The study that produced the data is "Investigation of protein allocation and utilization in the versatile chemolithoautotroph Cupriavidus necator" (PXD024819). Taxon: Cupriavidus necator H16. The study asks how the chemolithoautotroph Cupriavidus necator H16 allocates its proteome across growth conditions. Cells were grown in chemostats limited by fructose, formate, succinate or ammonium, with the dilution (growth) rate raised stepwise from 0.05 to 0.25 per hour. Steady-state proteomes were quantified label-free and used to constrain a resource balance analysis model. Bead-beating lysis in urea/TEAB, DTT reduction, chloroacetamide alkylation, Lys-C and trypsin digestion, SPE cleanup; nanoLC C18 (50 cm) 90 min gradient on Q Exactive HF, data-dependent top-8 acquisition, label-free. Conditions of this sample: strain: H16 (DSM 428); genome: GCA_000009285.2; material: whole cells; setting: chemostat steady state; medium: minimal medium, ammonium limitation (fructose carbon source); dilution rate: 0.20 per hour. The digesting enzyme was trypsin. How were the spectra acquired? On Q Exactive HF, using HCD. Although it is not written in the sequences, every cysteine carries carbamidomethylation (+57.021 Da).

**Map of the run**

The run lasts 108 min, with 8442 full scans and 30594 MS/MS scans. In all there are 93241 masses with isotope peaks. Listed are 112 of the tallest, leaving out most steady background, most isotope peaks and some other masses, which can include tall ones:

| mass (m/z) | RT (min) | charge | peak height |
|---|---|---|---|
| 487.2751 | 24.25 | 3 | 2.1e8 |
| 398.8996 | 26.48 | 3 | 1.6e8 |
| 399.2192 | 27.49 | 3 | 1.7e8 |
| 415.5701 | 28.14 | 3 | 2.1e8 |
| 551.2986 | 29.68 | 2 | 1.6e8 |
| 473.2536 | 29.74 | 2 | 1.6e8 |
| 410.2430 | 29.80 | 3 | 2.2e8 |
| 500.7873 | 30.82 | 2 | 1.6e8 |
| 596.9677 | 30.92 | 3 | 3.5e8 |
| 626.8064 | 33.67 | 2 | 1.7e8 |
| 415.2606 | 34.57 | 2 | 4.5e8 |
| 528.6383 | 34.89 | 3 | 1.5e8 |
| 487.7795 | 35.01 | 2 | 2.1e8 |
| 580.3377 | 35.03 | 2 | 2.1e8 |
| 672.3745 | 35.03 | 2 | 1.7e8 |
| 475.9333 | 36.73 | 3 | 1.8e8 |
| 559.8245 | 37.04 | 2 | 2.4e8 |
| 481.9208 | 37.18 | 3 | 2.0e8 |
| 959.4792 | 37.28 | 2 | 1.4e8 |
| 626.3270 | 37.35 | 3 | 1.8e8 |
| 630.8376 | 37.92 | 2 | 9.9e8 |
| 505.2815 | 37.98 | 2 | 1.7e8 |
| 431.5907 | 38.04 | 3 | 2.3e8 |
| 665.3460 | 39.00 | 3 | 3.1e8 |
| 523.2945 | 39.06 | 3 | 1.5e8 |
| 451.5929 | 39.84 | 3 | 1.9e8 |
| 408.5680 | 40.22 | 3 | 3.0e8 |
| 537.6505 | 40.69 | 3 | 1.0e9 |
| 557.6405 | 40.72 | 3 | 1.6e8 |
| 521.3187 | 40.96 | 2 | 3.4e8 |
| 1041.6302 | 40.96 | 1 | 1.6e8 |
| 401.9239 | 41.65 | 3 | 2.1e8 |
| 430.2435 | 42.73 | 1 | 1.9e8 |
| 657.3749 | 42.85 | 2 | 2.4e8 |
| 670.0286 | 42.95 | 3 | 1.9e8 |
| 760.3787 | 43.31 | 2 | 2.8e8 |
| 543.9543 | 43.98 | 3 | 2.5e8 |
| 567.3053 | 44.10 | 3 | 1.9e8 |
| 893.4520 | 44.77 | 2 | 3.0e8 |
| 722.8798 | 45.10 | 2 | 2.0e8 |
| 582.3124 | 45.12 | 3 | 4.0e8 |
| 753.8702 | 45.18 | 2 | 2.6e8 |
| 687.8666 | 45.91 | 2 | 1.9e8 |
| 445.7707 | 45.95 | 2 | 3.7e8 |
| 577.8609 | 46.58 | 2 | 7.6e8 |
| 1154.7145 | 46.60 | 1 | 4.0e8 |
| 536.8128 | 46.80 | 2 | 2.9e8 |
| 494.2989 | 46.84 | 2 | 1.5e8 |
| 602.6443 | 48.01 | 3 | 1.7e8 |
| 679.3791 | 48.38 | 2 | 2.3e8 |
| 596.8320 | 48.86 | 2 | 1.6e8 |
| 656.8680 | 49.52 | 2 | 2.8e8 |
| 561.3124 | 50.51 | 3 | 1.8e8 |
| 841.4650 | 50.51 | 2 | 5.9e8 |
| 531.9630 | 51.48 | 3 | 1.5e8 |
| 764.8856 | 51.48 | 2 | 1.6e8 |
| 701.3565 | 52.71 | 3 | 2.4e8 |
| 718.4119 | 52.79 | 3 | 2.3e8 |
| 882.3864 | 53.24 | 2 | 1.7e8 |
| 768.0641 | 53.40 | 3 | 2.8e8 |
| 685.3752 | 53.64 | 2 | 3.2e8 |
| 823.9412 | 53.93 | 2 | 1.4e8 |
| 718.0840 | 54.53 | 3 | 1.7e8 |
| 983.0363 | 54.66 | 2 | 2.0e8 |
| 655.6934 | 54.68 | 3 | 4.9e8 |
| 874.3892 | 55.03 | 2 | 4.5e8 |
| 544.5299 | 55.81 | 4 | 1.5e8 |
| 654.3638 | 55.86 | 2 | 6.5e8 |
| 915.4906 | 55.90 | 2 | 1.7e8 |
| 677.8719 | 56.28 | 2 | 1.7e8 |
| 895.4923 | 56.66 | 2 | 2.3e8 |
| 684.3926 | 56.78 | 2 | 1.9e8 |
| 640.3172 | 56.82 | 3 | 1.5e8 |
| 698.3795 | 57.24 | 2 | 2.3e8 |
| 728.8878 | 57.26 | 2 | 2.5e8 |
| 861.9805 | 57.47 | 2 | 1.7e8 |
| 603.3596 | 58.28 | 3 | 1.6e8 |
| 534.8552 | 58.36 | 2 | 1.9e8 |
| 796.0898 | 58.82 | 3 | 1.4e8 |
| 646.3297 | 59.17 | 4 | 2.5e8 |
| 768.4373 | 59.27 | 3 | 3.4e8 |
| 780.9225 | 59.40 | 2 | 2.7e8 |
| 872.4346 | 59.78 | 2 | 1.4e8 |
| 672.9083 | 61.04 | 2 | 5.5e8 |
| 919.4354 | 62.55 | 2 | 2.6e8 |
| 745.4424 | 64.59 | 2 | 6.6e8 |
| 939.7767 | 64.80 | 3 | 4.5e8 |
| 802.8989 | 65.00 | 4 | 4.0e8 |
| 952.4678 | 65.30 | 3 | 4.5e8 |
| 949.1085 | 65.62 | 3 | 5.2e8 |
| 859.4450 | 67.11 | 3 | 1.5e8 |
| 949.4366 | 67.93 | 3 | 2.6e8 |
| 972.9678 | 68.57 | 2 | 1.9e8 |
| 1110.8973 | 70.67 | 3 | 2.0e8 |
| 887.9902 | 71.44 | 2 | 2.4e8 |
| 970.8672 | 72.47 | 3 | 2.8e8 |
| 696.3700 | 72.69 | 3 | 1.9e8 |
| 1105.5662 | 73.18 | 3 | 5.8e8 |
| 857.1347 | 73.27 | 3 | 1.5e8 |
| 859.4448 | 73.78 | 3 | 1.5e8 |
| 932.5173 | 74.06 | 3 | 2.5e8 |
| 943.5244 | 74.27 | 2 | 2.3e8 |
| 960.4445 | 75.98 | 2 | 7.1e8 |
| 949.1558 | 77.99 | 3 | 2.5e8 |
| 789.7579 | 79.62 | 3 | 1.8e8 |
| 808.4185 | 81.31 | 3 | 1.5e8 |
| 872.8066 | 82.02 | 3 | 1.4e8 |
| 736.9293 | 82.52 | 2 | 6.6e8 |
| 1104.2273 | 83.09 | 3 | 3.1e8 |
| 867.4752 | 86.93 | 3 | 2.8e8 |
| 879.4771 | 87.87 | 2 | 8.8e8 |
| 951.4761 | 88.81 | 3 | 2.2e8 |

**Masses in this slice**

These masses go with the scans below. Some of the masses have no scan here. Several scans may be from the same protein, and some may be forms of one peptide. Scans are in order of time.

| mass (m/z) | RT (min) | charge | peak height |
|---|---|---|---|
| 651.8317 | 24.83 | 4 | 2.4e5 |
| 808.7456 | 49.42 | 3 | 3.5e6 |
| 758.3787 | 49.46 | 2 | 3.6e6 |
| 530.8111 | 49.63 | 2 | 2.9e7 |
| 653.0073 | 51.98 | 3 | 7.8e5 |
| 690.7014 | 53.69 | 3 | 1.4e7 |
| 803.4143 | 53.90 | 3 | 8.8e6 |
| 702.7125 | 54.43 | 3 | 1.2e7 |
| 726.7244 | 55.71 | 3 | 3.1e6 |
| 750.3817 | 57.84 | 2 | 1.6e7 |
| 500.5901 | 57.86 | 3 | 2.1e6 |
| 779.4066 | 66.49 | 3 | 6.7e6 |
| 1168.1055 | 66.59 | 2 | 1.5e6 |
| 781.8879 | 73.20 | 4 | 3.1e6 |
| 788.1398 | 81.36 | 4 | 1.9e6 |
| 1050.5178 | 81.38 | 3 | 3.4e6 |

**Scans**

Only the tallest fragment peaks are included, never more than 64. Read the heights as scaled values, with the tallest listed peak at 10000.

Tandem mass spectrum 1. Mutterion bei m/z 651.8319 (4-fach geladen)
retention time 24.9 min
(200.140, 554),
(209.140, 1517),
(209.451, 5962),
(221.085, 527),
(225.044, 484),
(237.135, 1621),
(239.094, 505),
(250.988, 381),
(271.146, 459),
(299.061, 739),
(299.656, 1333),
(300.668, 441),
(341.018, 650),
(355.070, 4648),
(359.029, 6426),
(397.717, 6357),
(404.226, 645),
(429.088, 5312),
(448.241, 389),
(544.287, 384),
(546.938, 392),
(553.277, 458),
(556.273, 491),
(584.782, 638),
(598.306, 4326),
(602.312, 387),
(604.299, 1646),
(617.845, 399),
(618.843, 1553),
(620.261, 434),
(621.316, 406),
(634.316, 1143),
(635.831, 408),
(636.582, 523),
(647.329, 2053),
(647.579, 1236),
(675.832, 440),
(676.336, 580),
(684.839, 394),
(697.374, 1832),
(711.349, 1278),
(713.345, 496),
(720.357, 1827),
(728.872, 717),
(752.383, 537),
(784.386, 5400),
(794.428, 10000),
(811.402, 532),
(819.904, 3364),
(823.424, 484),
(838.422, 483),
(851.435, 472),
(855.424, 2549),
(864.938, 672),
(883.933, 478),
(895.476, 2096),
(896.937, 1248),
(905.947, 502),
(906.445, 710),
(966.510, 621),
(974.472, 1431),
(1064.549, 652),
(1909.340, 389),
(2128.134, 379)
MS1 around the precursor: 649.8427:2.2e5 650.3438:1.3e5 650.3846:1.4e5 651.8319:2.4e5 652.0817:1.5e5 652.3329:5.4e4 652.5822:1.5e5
Peaks accounted for: 404.226 [y4], 271.146 [y5++], 598.306 [y6], 299.656 [y6++], 697.374 [y7], 794.428 [y8], 397.717 [y8++], 895.476 [y9], 448.241 [y9++], 966.510 [y10], 544.287 [y17+++], 851.435 [y18++], 974.472 [b9], 556.273 [b10++], 584.782 [b11++], 634.316 [b12++], 684.839 [b13++], 720.357 [b14++], 784.386 [b15++], 819.904 [b16++], 546.938 [b16+++], 855.424 [b17++], 905.947 [b18++], 604.299 [b18+++], 675.832 [b13-H2O++], 711.349 [b14-H2O++], 896.937 [b18-H2O++], 635.831 [precursor-CH4SO++++], 647.329 [precursor-H2O++++], 647.579 [precursor-NH3++++], 676.336 [b13-H2O++ 13C], 906.445 [b18++ 13C]
Putative peptide: M[Oxidation]RNPLSSTAHGVTAQAATPVGHATGR
Posterior probability: 99%
Source protein: ABC-type transporter, permease component: CUT2 family, fructose specific (frcC, Q0K138)

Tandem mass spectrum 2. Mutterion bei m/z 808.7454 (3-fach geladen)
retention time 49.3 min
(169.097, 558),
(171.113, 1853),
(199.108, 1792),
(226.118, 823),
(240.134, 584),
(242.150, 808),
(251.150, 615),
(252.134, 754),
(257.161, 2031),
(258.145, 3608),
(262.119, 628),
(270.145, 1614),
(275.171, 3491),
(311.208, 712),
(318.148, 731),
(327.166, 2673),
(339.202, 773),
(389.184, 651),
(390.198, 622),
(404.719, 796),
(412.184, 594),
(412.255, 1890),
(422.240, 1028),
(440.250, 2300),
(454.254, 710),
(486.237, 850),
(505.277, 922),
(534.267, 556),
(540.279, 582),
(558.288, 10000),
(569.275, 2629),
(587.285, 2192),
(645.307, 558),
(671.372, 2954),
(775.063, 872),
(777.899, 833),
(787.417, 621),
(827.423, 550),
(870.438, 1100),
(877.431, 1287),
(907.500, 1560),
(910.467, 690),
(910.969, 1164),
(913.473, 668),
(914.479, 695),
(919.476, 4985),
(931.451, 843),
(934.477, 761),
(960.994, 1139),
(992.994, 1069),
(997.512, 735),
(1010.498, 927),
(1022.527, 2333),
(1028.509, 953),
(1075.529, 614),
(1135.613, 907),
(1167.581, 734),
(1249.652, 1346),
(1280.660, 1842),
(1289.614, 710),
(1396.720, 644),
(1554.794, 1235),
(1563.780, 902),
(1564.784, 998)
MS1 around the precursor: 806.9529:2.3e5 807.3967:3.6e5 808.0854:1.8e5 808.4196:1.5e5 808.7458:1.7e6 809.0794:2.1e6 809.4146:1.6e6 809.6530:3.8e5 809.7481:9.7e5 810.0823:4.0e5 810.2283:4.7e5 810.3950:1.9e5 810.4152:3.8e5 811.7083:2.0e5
Peaks accounted for: 275.171 [y2], 390.198 [y3], 558.288 [y5], 671.372 [y6], 404.719 [y7++], 907.500 [y8], 454.254 [y8++], 1022.527 [y9], 1135.613 [y10], 1249.652 [y11], 1396.720 [y12], 1554.794 [y14], 777.899 [y14++], 919.476 [y17++], 992.994 [y18++], 775.063 [y22+++], 199.108 [b2], 270.145 [b3], 327.166 [b4], 440.250 [b5], 587.285 [b6], 870.438 [b9], 1028.509 [b11], 1289.614 [b13], 877.431 [b17++], 1075.529 [b21++], 257.161 [y2-H2O], 258.145 [y2-NH3], 540.279 [y5-H2O], 910.467 [y17-H2O++], 910.969 [y17-NH3++], 960.994 [y18-CH4SO++], 252.134 [b3-H2O], 422.240 [b5-H2O], 569.275 [b6-H2O], 1010.498 [b11-H2O], 171.113 [a2], 242.150 [a3], 412.255 [a5], 787.417 [precursor-CH4SO+++], 169.097 [PA internal], 226.118 [PAG internal], 251.150 [HL internal], 262.119 [FN internal], 318.148 [GIM[Oxidation] internal], 339.202 [PAGI internal], 389.184 [AGIM[Oxidation] internal], 412.184 [PADQ internal], 486.237 [PAGIM[Oxidation] internal]
Putative peptide: TPAGIM[Oxidation]PSVGTFNLDVHLPADQK
Posterior probability: 98%
Source protein: GTP cyclohydrolase FolE2 (folE2, Q0K861)

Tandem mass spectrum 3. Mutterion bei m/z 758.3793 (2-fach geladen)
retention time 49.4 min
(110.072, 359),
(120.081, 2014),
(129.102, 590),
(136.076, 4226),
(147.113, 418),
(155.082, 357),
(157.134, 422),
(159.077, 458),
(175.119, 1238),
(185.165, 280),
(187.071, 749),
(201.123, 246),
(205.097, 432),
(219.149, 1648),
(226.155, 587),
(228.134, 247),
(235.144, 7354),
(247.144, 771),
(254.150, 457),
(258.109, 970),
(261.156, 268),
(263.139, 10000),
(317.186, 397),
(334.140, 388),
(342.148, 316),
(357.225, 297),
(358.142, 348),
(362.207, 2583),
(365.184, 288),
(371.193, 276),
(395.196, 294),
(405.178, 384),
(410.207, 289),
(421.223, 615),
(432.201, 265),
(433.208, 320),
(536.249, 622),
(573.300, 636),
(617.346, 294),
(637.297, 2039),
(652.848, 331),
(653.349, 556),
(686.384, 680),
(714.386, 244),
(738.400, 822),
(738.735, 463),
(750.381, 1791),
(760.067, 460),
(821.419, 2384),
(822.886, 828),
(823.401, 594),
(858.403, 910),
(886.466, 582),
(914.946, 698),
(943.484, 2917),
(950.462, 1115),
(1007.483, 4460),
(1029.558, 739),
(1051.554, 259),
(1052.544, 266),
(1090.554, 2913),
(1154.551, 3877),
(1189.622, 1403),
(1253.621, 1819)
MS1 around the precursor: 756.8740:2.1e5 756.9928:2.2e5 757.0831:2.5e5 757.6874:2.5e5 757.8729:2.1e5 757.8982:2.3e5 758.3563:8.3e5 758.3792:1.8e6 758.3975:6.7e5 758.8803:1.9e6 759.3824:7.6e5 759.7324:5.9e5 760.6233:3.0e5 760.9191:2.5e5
Peaks accounted for: 175.119 [y1], 421.223 [y3], 536.249 [y4], 637.297 [y5], 750.381 [y6], 821.419 [y7], 950.462 [y8], 1007.483 [y9], 1154.551 [y10], 1253.621 [y11], 263.139 [b2], 362.207 [b3], 357.225 [y3-CH4SO], 573.300 [y5-CH4SO], 686.384 [y6-CH4SO], 886.466 [y8-CH4SO], 943.484 [y9-CH4SO], 1090.554 [y10-CH4SO], 1189.622 [y11-CH4SO], 235.144 [a2], 159.077 [GE-CO internal], 187.071 [GE internal], 205.097 [FG internal], 219.149 [VF-CO internal], 247.144 [VF internal], 258.109 [GEA internal], 334.140 [FGE internal], 371.193 [GEAL internal], 405.178 [FGEA internal], 433.208 [VFGE internal], 120.081 [imm. F], 136.076 [imm. Y]
Putative peptide: YVVFGEALTDM[Oxidation]VR
Posterior probability: 99%
Source protein: Carbohydrate kinase (frcK, Q0K134)

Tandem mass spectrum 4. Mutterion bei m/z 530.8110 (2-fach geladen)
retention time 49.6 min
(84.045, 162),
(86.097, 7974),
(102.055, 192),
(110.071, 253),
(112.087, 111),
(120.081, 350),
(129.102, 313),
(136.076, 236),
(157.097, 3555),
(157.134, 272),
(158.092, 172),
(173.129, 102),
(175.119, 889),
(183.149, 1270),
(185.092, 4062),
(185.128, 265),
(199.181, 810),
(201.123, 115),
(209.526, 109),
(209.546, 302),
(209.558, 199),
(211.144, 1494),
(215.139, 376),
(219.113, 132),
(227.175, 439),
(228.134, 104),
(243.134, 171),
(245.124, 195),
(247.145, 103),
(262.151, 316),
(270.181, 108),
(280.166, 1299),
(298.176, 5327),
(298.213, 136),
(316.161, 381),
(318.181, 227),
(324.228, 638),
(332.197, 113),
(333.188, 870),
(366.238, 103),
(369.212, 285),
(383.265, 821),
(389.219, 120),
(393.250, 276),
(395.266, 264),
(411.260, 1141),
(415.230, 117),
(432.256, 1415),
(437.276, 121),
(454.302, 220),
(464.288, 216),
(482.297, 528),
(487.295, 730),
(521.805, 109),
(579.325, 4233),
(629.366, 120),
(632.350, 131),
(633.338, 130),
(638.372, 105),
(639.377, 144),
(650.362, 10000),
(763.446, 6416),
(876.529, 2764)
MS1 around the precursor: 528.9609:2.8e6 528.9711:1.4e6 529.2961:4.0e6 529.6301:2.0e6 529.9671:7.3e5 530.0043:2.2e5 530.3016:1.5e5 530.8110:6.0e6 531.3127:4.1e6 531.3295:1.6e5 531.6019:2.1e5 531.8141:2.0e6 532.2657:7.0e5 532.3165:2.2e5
Peaks accounted for: 175.119 [y1], 262.151 [y2], 333.188 [y3], 432.256 [y4], 579.325 [y5], 650.362 [y6], 763.446 [y7], 876.529 [y8], 487.295 [y9++], 185.092 [b2], 298.176 [b3], 411.260 [b4], 482.297 [b5], 629.366 [b6], 158.092 [y1-NH3], 245.124 [y2-NH3], 316.161 [y3-NH3], 415.230 [y4-NH3], 632.350 [y6-H2O], 633.338 [y6-NH3], 280.166 [b3-H2O], 393.250 [b4-H2O], 464.288 [b5-H2O], 157.097 [a2], 270.181 [a3], 383.265 [a4], 454.302 [a5], 521.805 [precursor-H2O++], 157.134 [LA-CO internal], 183.149 [PL-CO internal], 185.128 [LA internal], 199.181 [LL-CO internal], 211.144 [PL internal], 219.113 [AF internal], 227.175 [LL internal], 247.145 [FV internal], 298.213 [LLA internal], 318.181 [AFV internal], 324.228 [PLL internal], 332.197 [LAF internal], 389.219 [AFVA internal], 395.266 [PLLA internal], 86.097 [imm. L/I], 112.087 [imm. R-NH3], 120.081 [imm. F]
Putative peptide: SPLLAFVASR
Posterior probability: 99%
Source protein: Carbohydrate kinase (frcK, Q0K134)

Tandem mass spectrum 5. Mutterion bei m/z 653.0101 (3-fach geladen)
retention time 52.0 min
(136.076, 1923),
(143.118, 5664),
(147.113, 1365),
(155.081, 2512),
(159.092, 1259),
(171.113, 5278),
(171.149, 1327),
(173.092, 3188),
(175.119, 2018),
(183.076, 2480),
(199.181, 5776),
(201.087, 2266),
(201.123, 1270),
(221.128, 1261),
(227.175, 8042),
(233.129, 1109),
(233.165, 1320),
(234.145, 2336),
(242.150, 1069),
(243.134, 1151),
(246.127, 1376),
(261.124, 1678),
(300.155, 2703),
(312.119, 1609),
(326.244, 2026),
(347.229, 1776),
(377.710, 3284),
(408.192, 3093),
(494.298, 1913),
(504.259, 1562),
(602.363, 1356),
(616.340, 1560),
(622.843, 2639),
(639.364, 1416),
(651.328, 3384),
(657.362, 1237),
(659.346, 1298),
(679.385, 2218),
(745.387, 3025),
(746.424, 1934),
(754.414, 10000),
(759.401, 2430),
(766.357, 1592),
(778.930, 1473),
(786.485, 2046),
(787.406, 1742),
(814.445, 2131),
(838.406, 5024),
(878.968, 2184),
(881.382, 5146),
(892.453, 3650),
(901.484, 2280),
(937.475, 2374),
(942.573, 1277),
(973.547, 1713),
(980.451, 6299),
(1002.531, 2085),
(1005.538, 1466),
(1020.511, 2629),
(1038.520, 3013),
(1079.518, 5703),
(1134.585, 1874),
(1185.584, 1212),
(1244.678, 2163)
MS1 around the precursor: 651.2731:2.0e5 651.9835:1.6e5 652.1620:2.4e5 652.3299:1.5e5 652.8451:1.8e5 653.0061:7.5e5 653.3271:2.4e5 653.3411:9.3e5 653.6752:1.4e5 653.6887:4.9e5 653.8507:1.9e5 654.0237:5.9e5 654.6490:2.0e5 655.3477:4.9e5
Peaks accounted for: 147.113 [y1], 234.145 [y2], 347.229 [y3], 494.298 [y4], 657.362 [y5], 754.414 [y6], 377.710 [y6++], 901.484 [y7], 1002.531 [y8], 778.930 [y13++], 814.445 [y14++], 878.968 [y15++], 201.087 [b2], 183.076 [b2-H2O], 312.119 [b3-H2O], 838.406 [b8-H2O], 937.475 [b9-H2O], 1038.520 [b10-H2O], 1185.584 [b11-H2O], 173.092 [a2], 408.192 [FPY internal], 136.076 [imm. Y]
Putative peptide: EAEAGRIEVTFPYFISK
Posterior probability: 99%
Source protein: GTP cyclohydrolase FolE2 (folE2, Q0K861)

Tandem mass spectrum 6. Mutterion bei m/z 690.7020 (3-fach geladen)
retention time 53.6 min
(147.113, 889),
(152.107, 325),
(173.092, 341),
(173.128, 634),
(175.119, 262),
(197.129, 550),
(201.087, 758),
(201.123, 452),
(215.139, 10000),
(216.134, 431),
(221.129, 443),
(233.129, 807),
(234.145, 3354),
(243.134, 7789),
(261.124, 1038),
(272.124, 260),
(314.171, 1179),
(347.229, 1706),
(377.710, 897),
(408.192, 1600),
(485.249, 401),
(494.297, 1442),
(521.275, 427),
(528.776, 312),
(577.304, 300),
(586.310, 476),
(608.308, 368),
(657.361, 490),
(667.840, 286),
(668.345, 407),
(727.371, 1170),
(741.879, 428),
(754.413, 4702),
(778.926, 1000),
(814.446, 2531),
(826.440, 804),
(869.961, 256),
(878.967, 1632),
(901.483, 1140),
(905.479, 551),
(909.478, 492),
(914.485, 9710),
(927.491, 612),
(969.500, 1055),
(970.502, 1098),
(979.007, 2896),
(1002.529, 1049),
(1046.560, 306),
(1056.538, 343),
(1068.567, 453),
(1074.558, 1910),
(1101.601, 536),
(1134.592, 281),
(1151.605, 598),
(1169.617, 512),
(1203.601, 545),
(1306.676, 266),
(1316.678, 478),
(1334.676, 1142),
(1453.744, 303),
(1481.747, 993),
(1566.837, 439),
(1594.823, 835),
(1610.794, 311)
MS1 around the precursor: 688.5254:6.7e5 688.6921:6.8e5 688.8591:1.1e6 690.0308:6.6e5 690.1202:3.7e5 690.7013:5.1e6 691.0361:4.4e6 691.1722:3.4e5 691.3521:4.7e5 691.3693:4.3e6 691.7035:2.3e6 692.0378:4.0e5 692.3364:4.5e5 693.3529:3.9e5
Relative to scan 5, this peptide measures about 113.08 Da heavier. Recurring here: scan 5's y5, y6, y6++, y7, y8, y13++, y14++ and y15++. Shifted by that mass: scan 5's b2 to 314.171 (b3 here).
Peaks accounted for: 147.113 [y1], 234.145 [y2], 347.229 [y3], 494.297 [y4], 657.361 [y5], 754.413 [y6], 377.710 [y6++], 901.483 [y7], 1002.529 [y8], 1101.601 [y9], 778.926 [y13++], 814.446 [y14++], 878.967 [y15++], 586.310 [y15+++], 914.485 [y16++], 979.007 [y17++], 243.134 [b2], 314.171 [b3], 727.371 [b7], 969.500 [b9], 485.249 [b9++], 1068.567 [b10], 1169.617 [b11], 1316.678 [b12], 216.134 [y2-H2O], 869.961 [y15-H2O++], 905.479 [y16-H2O++], 970.502 [y17-NH3++], 1151.605 [b11-H2O], 215.139 [a2], 173.092 [EA-CO internal], 173.128 [VT-CO internal], 201.087 [EA internal], 201.123 [VT internal], 233.129 [PY-CO internal], 261.124 [PY internal], 272.124 [AEA internal], 408.192 [FPY internal], 521.275 [PYFI internal], 608.308 [PYFIS internal]
Putative peptide: LEAEAGRIEVTFPYFISK
Posterior probability: 99%
Source protein: GTP cyclohydrolase FolE2 (folE2, Q0K861)

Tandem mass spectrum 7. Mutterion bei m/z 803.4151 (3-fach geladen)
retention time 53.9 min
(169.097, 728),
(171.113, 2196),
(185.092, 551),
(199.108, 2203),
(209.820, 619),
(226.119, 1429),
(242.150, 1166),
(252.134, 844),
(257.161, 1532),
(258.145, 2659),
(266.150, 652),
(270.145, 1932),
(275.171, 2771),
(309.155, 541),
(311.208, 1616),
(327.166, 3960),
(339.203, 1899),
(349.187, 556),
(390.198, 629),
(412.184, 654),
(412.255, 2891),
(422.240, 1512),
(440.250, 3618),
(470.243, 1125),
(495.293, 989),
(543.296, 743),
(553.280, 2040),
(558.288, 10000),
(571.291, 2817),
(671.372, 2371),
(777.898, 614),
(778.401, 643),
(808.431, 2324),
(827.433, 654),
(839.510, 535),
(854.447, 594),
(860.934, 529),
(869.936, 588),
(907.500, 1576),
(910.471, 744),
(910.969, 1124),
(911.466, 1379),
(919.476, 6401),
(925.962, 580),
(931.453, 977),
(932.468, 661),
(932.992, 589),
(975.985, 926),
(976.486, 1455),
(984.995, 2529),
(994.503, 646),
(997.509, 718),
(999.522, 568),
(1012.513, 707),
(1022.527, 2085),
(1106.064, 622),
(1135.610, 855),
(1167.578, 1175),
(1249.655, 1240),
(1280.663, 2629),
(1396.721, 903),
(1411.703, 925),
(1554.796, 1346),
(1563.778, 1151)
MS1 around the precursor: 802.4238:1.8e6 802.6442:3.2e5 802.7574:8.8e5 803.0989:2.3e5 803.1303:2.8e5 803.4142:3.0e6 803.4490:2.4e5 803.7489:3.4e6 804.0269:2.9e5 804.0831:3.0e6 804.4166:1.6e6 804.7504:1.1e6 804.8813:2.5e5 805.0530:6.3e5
Compared with scan 2, the neutral mass is about 15.99 Da lighter. Shared peaks include that scan's y8, y9, y10, y11, y12, y14, y14++ and y17++. Moved by the same mass, divided by the ion's charge: that scan's b6 to 571.291, b9 to 854.447, b11 to 1012.513, y18++ to 984.995.
Peaks accounted for: 275.171 [y2], 390.198 [y3], 558.288 [y5], 671.372 [y6], 808.431 [y7], 907.500 [y8], 1022.527 [y9], 1135.610 [y10], 1249.655 [y11], 1396.721 [y12], 1554.796 [y14], 777.898 [y14++], 827.433 [y15++], 919.476 [y17++], 984.995 [y18++], 199.108 [b2], 270.145 [b3], 327.166 [b4], 440.250 [b5], 571.291 [b6], 854.447 [b9], 911.466 [b10], 1012.513 [b11], 257.161 [y2-H2O], 258.145 [y2-NH3], 910.471 [y17-H2O++], 910.969 [y17-NH3++], 975.985 [y18-H2O++], 976.486 [y18-NH3++], 252.134 [b3-H2O], 309.155 [b4-H2O], 422.240 [b5-H2O], 553.280 [b6-H2O], 994.503 [b11-H2O], 171.113 [a2], 242.150 [a3], 412.255 [a5], 543.296 [a6], 169.097 [PA internal], 185.092 [PS internal], 226.119 [PAG internal], 339.203 [PAGI internal], 412.184 [PADQ internal], 470.243 [PAGIM internal], 778.401 [y14++ 13C]
Putative peptide: TPAGIMPSVGTFNLDVHLPADQK
Posterior probability: 99%
Source protein: GTP cyclohydrolase FolE2 (folE2, Q0K861)

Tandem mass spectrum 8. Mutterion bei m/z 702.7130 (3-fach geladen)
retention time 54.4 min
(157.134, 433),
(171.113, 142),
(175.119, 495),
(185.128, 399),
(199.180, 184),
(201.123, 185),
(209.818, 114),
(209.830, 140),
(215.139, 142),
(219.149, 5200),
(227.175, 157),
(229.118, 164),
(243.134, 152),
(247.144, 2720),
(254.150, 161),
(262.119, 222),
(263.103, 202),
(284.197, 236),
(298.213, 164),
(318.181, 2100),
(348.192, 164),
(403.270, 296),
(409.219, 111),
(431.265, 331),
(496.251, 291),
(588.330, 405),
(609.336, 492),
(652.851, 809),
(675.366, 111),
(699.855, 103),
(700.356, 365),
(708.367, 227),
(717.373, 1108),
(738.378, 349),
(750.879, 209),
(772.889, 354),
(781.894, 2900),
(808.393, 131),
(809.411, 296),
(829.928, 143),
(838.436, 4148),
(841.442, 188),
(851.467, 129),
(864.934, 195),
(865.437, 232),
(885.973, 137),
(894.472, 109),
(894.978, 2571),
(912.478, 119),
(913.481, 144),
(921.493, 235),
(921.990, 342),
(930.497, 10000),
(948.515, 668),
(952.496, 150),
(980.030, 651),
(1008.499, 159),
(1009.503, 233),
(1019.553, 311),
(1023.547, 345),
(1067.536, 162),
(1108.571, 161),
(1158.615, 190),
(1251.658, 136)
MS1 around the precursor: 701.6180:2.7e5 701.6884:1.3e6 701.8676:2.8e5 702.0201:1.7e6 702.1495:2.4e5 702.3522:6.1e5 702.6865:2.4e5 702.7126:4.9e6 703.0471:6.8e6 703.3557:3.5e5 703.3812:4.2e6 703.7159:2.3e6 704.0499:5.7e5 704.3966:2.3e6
Peaks accounted for: 175.119 [y1], 409.219 [y3], 496.251 [y4], 609.336 [y5], 738.378 [y6], 851.467 [y7], 948.515 [y8], 1019.553 [y9], 588.330 [y10++], 652.851 [y11++], 717.373 [y12++], 781.894 [y13++], 838.436 [y14++], 894.978 [y15++], 930.497 [y16++], 980.030 [y17++], 247.144 [b2], 318.181 [b3], 431.265 [b4], 1158.615 [b10], 708.367 [y12-H2O++], 772.889 [y13-H2O++], 829.928 [y14-NH3++], 885.973 [y15-H2O++], 921.493 [y16-H2O++], 921.990 [y16-NH3++], 219.149 [a2], 403.270 [a4], 157.134 [AL-CO internal], 171.113 [VA internal], 185.128 [AL internal], 199.180 [LL-CO internal], 201.123 [LS internal], 215.139 [LE-CO internal], 227.175 [LL internal], 243.134 [LE internal], 284.197 [VAL internal], 298.213 [ALL internal]
Putative peptide: FVALLEEERAPLELSSFR
Posterior probability: 99%
Source protein: GTP cyclohydrolase FolE2 (folE2, Q0K861)

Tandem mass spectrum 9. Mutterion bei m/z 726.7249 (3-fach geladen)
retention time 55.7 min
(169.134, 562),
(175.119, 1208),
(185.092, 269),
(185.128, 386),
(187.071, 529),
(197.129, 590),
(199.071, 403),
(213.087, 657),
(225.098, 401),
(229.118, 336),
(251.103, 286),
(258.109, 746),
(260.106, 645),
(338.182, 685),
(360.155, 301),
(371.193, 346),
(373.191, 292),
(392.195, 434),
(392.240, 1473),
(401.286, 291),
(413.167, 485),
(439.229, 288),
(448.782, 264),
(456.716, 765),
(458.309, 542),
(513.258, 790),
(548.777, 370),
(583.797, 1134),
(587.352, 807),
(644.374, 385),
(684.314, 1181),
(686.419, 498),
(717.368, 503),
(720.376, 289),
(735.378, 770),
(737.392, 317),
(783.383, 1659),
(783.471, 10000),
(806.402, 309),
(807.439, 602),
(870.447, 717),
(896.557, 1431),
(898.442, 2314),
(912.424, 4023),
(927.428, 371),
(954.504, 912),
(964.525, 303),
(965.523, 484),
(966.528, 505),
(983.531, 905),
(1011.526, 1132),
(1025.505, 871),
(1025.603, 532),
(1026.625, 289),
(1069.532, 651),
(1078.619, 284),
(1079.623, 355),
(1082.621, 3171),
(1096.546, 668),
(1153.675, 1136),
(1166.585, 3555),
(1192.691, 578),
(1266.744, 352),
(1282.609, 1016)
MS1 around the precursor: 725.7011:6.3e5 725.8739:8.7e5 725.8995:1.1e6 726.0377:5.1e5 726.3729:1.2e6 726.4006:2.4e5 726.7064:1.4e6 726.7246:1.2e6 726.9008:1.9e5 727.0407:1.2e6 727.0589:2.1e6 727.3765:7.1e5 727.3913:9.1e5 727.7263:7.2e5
Peaks accounted for: 175.119 [y1], 458.309 [y4], 587.352 [y5], 686.419 [y6], 783.471 [y7], 392.240 [y7++], 896.557 [y8], 448.782 [y8++], 1025.603 [y9], 1082.621 [y10], 1266.744 [y12], 225.098 [b2], 338.182 [b3], 439.229 [b4], 684.314 [b6], 783.383 [b7], 392.195 [b7++], 912.424 [b8], 456.716 [b8++], 1025.505 [b9], 513.258 [b9++], 1096.546 [b10], 548.777 [b10++], 1282.609 [b12], 169.134 [PV-CO internal], 185.128 [LA internal], 187.071 [GE internal], 197.129 [PV internal], 229.118 [VE internal], 258.109 [AGE internal], 371.193 [ELAG internal]
Putative peptide: SHITMNVELAGELPVEALVR
Posterior probability: 99%
Source protein: GTP cyclohydrolase FolE2 (folE2, Q0K861)

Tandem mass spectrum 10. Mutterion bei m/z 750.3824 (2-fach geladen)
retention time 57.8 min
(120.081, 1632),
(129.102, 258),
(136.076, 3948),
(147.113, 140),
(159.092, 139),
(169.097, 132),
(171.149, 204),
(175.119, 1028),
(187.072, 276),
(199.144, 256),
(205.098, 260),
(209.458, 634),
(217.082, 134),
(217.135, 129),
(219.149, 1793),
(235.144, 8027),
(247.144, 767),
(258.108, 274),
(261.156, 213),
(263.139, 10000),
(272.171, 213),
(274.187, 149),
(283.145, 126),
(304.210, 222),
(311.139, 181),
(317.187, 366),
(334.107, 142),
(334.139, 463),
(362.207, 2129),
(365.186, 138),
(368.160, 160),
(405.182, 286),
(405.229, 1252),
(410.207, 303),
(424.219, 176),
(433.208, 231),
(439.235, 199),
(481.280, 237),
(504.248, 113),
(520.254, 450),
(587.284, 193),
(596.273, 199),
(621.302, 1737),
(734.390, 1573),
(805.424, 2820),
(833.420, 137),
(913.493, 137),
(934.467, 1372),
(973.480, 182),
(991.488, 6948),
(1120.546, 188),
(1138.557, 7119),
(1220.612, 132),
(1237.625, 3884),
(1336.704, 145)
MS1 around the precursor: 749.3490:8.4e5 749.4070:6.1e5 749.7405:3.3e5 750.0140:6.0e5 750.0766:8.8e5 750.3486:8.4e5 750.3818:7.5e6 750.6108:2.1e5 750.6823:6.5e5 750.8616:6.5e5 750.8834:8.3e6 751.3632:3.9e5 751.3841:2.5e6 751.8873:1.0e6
Compared with scan 3, the neutral mass is about 15.99 Da lighter. The peaks in common include that scan's b2, b3 and y1. Shifted by that mass: scan 3's y3 to 405.229, y4 to 520.254, y5 to 621.302, y6 to 734.390, y7 to 805.424.
Peaks accounted for: 175.119 [y1], 274.187 [y2], 405.229 [y3], 520.254 [y4], 621.302 [y5], 734.390 [y6], 805.424 [y7], 934.467 [y8], 991.488 [y9], 1138.557 [y10], 1237.625 [y11], 1336.704 [y12], 263.139 [b2], 362.207 [b3], 973.480 [y9-H2O], 1120.546 [y10-H2O], 235.144 [a2], 171.149 [VV-CO internal], 199.144 [VV internal], 205.098 [FG internal], 217.082 [TD internal], 219.149 [VF-CO internal], 247.144 [VF internal], 258.108 [GEA internal], 334.139 [FGE internal], 433.208 [VFGE internal], 120.081 [imm. F], 136.076 [imm. Y]
Putative peptide: YVVFGEALTDMVR
Posterior probability: 99%
Source protein: Carbohydrate kinase (frcK, Q0K134)
Probably mixed in: GEM[Oxidation]LSFPFNSSTTVFYYNK, 3+, precursor 750.01. Ions: 147.113 [y1], 187.072 [b2], 261.156 [y2], 334.107 [b3], 424.219 [y3], 587.284 [y4], 833.420 [y6]

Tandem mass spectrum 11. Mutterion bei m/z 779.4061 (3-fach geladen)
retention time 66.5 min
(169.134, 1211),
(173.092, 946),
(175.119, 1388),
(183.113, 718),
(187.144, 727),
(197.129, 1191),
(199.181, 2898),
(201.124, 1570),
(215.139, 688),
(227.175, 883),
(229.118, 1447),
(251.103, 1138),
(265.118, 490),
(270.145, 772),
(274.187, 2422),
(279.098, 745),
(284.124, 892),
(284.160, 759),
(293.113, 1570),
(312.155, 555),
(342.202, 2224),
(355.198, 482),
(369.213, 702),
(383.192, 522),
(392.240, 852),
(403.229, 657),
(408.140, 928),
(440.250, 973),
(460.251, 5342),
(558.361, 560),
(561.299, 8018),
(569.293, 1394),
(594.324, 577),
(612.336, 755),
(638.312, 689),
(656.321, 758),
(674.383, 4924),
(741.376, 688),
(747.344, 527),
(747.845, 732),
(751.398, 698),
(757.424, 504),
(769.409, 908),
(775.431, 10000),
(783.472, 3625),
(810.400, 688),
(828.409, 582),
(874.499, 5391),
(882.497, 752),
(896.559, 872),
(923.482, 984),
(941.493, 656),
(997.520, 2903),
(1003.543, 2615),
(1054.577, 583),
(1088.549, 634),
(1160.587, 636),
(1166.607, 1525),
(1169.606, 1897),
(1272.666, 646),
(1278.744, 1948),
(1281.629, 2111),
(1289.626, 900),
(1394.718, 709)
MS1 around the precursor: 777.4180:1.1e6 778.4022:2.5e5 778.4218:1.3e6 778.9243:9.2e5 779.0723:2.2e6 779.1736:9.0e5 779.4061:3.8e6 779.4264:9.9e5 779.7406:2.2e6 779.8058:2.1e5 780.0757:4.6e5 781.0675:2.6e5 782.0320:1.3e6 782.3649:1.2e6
Peaks accounted for: 175.119 [y1], 274.187 [y2], 403.229 [y3], 460.251 [y4], 561.299 [y5], 674.383 [y6], 775.431 [y7], 874.499 [y8], 1003.543 [y9], 1166.607 [y10], 1281.629 [y11], 1394.718 [y12], 173.092 [b2], 270.145 [b3], 369.213 [b4], 612.336 [b7], 741.376 [b8], 828.409 [b9], 941.493 [b10], 1054.577 [b11], 1169.606 [b12], 757.424 [y7-H2O], 594.324 [b7-H2O], 810.400 [b9-H2O], 923.482 [b10-H2O], 169.134 [PV-CO internal], 183.113 [SL-H2O internal], 187.144 [TL-CO internal], 197.129 [PV internal], 199.181 [LL-CO internal], 201.124 [SL internal], 215.139 [TL internal], 227.175 [LL internal], 229.118 [VE internal], 251.103 [DY-CO internal], 265.118 [YE-CO internal], 279.098 [DY internal], 284.160 [PVS internal], 293.113 [YE internal], 342.202 [LLD internal], 355.198 [APVS internal], 408.140 [DYE internal], 440.250 [PVSGV internal], 569.293 [PVSGVE internal]
Putative peptide: TAPVSGVESLLDYEVTLTGEVR isolated at M+1
Posterior probability: 99%
Source protein: GTP cyclohydrolase FolE2 (folE2, Q0K861)

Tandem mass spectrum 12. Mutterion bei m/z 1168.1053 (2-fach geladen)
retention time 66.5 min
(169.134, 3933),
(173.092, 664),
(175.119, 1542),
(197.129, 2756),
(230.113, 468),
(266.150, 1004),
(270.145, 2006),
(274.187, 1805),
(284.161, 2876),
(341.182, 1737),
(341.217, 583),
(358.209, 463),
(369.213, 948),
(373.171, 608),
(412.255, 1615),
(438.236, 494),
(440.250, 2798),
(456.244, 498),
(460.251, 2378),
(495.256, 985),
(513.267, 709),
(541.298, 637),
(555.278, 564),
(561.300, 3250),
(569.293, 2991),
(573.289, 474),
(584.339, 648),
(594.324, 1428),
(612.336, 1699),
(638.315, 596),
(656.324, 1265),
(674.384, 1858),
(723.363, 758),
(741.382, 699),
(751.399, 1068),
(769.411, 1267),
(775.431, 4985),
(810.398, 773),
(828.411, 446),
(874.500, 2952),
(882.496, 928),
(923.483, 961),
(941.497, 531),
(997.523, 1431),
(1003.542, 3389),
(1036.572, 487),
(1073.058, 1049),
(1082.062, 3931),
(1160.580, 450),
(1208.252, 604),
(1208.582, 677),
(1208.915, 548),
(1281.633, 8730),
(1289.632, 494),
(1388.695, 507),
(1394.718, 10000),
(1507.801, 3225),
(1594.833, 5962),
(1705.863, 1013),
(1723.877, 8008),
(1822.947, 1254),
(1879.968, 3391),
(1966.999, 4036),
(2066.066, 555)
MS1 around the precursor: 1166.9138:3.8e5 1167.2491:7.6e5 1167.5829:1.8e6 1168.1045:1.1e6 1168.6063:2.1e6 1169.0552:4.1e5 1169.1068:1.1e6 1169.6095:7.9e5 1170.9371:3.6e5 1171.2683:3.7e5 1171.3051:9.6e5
Peaks accounted for: 175.119 [y1], 274.187 [y2], 460.251 [y4], 561.300 [y5], 674.384 [y6], 775.431 [y7], 874.500 [y8], 1003.542 [y9], 1281.633 [y11], 1394.718 [y12], 1507.801 [y13], 1594.833 [y14], 1723.877 [y15], 1822.947 [y16], 1879.968 [y17], 1966.999 [y18], 2066.066 [y19], 1082.062 [y20++], 173.092 [b2], 270.145 [b3], 369.213 [b4], 456.244 [b5], 513.267 [b6], 612.336 [b7], 741.382 [b8], 828.411 [b9], 941.497 [b10], 1705.863 [y15-H2O], 1073.058 [y20-H2O++], 438.236 [b5-H2O], 495.256 [b6-H2O], 594.324 [b7-H2O], 723.363 [b8-H2O], 810.398 [b9-H2O], 923.483 [b10-H2O], 1036.572 [b11-H2O], 341.217 [a4], 584.339 [a7], 169.134 [PV-CO internal], 197.129 [PV internal], 266.150 [PVS-H2O internal], 284.161 [PVS internal], 341.182 [PVSG internal], 373.171 [SGVE internal], 440.250 [PVSGV internal], 569.293 [PVSGVE internal]
Putative peptide: TAPVSGVESLLDYEVTLTGEVR
Posterior probability: 99%
Source protein: GTP cyclohydrolase FolE2 (folE2, Q0K861)

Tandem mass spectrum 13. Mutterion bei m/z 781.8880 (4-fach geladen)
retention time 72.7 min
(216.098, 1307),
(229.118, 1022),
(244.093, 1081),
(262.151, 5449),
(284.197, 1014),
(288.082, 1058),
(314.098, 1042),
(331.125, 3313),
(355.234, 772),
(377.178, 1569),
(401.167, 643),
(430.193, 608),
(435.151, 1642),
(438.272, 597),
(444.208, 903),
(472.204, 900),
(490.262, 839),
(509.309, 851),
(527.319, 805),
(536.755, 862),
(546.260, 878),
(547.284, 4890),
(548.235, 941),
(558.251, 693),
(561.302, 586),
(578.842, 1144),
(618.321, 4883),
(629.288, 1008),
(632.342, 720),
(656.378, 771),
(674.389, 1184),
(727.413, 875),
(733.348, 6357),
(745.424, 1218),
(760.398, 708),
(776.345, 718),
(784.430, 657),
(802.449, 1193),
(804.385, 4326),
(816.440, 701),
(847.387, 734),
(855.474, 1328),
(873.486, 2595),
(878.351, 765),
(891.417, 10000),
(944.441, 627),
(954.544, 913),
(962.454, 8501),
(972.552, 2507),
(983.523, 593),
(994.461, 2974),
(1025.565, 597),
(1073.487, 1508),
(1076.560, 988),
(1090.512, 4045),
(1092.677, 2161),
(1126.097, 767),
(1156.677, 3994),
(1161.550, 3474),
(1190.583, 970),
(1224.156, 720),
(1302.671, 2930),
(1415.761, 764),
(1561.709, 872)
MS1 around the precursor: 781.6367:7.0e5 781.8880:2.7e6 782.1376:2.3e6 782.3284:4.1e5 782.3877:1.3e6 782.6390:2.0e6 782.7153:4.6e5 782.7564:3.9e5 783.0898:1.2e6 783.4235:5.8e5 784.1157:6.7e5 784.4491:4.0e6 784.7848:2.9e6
Peaks accounted for: 262.151 [y2], 377.178 [y3], 490.262 [y4], 547.284 [y5], 618.321 [y6], 733.348 [y7], 804.385 [y8], 891.417 [y9], 962.454 [y10], 1090.512 [y11], 1161.550 [y12], 1561.709 [y16], 284.197 [b3], 355.234 [b4], 527.319 [b6], 674.389 [b7], 745.424 [b8], 802.449 [b9], 873.486 [b10], 972.552 [b11], 1302.671 [b14], 1415.761 [b15], 944.441 [y10-H2O], 1073.487 [y11-NH3], 536.755 [y11-H2O++], 438.272 [b5-H2O], 509.309 [b6-H2O], 656.378 [b7-H2O], 727.413 [b8-H2O], 784.430 [b9-H2O], 855.474 [b10-H2O], 954.544 [b11-H2O], 216.098 [SQ internal], 229.118 [DL internal], 244.093 [QD internal], 288.082 [GDD internal], 331.125 [SQD internal], 401.167 [GDDL internal], 430.193 [VSQD internal], 435.151 [FGDD internal], 444.208 [SQDL internal]
Putative peptide: LGIATAFAGAVSQDLFGDDLAQASADAGLDSR isolated at M+1
Posterior probability: 99%
Source protein: Carbohydrate kinase (frcK, Q0K134)

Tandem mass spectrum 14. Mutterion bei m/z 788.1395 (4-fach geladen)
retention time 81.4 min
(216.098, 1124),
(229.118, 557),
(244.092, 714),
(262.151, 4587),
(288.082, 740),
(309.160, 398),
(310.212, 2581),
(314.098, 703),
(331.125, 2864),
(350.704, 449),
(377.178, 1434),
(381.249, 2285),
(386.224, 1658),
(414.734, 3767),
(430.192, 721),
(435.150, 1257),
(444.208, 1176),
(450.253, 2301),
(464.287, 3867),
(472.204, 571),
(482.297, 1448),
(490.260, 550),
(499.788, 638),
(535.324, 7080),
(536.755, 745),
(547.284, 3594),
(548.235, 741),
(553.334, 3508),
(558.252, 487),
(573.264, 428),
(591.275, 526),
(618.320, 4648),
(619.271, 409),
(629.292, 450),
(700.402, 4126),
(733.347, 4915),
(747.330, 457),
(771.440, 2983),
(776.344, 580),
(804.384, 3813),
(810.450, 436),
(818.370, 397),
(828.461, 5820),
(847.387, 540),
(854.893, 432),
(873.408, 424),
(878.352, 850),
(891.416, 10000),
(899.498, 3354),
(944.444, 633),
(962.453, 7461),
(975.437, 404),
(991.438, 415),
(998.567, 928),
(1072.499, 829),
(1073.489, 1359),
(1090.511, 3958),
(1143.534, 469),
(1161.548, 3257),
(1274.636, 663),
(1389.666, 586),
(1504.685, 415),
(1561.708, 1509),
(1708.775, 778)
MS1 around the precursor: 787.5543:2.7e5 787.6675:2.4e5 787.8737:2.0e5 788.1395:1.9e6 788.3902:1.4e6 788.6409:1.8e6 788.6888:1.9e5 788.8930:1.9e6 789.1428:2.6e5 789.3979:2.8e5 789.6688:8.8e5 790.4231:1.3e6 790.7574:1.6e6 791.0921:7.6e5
Peaks accounted for: 262.151 [y2], 377.178 [y3], 490.260 [y4], 547.284 [y5], 618.320 [y6], 733.347 [y7], 804.384 [y8], 891.416 [y9], 962.453 [y10], 1090.511 [y11], 1161.548 [y12], 1274.636 [y13], 1389.666 [y14], 1504.685 [y15], 1561.708 [y16], 1708.775 [y17], 854.893 [y17++], 310.212 [b3], 381.249 [b4], 482.297 [b5], 553.334 [b6], 700.402 [b7], 771.440 [b8], 828.461 [b9], 899.498 [b10], 998.567 [b11], 873.408 [y9-H2O], 944.444 [y10-H2O], 1072.499 [y11-H2O], 1073.489 [y11-NH3], 536.755 [y11-H2O++], 1143.534 [y12-H2O], 464.287 [b5-H2O], 535.324 [b6-H2O], 810.450 [b9-H2O], 216.098 [SQ internal], 229.118 [DL internal], 244.092 [QD internal], 288.082 [GDD internal], 331.125 [SQD internal], 430.192 [VSQD internal], 435.150 [FGDD internal], 444.208 [SQDL internal]
Putative peptide: [Delta:H(2)C(2)]-LGIATAFAGAVSQDLFGDDLAQASADAGLDSR
Posterior probability: 90%
Source protein: Carbohydrate kinase (frcK, Q0K134)

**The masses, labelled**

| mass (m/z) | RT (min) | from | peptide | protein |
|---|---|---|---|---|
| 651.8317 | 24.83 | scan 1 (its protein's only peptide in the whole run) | M[Oxidation]RNPLSSTAHGVTAQAATPVGHATGR | frcC (rests on one peptide) |
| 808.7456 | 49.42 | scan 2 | TPAGIM[Oxidation]PSVGTFNLDVHLPADQK | folE2 |
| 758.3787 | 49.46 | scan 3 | YVVFGEALTDM[Oxidation]VR | frcK |
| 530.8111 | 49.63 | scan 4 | SPLLAFVASR | frcK |
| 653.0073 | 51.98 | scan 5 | EAEAGRIEVTFPYFISK | folE2 |
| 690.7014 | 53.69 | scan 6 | LEAEAGRIEVTFPYFISK | folE2 |
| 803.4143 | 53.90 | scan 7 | TPAGIMPSVGTFNLDVHLPADQK | folE2 |
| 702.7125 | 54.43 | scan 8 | FVALLEEERAPLELSSFR | folE2 |
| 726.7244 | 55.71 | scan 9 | SHITMNVELAGELPVEALVR | folE2 |
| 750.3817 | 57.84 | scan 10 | YVVFGEALTDMVR | frcK |
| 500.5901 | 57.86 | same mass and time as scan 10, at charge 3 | YVVFGEALTDMVR | frcK |
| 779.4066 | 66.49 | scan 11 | TAPVSGVESLLDYEVTLTGEVR isolated at M+1 | folE2 |
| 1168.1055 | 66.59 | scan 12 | TAPVSGVESLLDYEVTLTGEVR | folE2 |
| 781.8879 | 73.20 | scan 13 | LGIATAFAGAVSQDLFGDDLAQASADAGLDSR isolated at M+1 | frcK |
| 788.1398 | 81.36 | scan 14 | [Delta:H(2)C(2)]-LGIATAFAGAVSQDLFGDDLAQASADAGLDSR | frcK |
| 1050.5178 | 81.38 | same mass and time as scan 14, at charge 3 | [Delta:H(2)C(2)]-LGIATAFAGAVSQDLFGDDLAQASADAGLDSR | frcK |

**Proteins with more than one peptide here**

- Scans 2, 5, 6, 7, 8, 9, 11 and 12: 6 peptides of GTP cyclohydrolase FolE2 (folE2, Q0K861). These scans cover residues 40-62, 69-86, 96-135 and 169-188 of its 267 residues.
- Scans 3, 4, 10, 13 and 14: 3 peptides of Carbohydrate kinase (frcK, Q0K134). These scans cover residues 8-20, 44-75 and 83-92 of its 303 residues.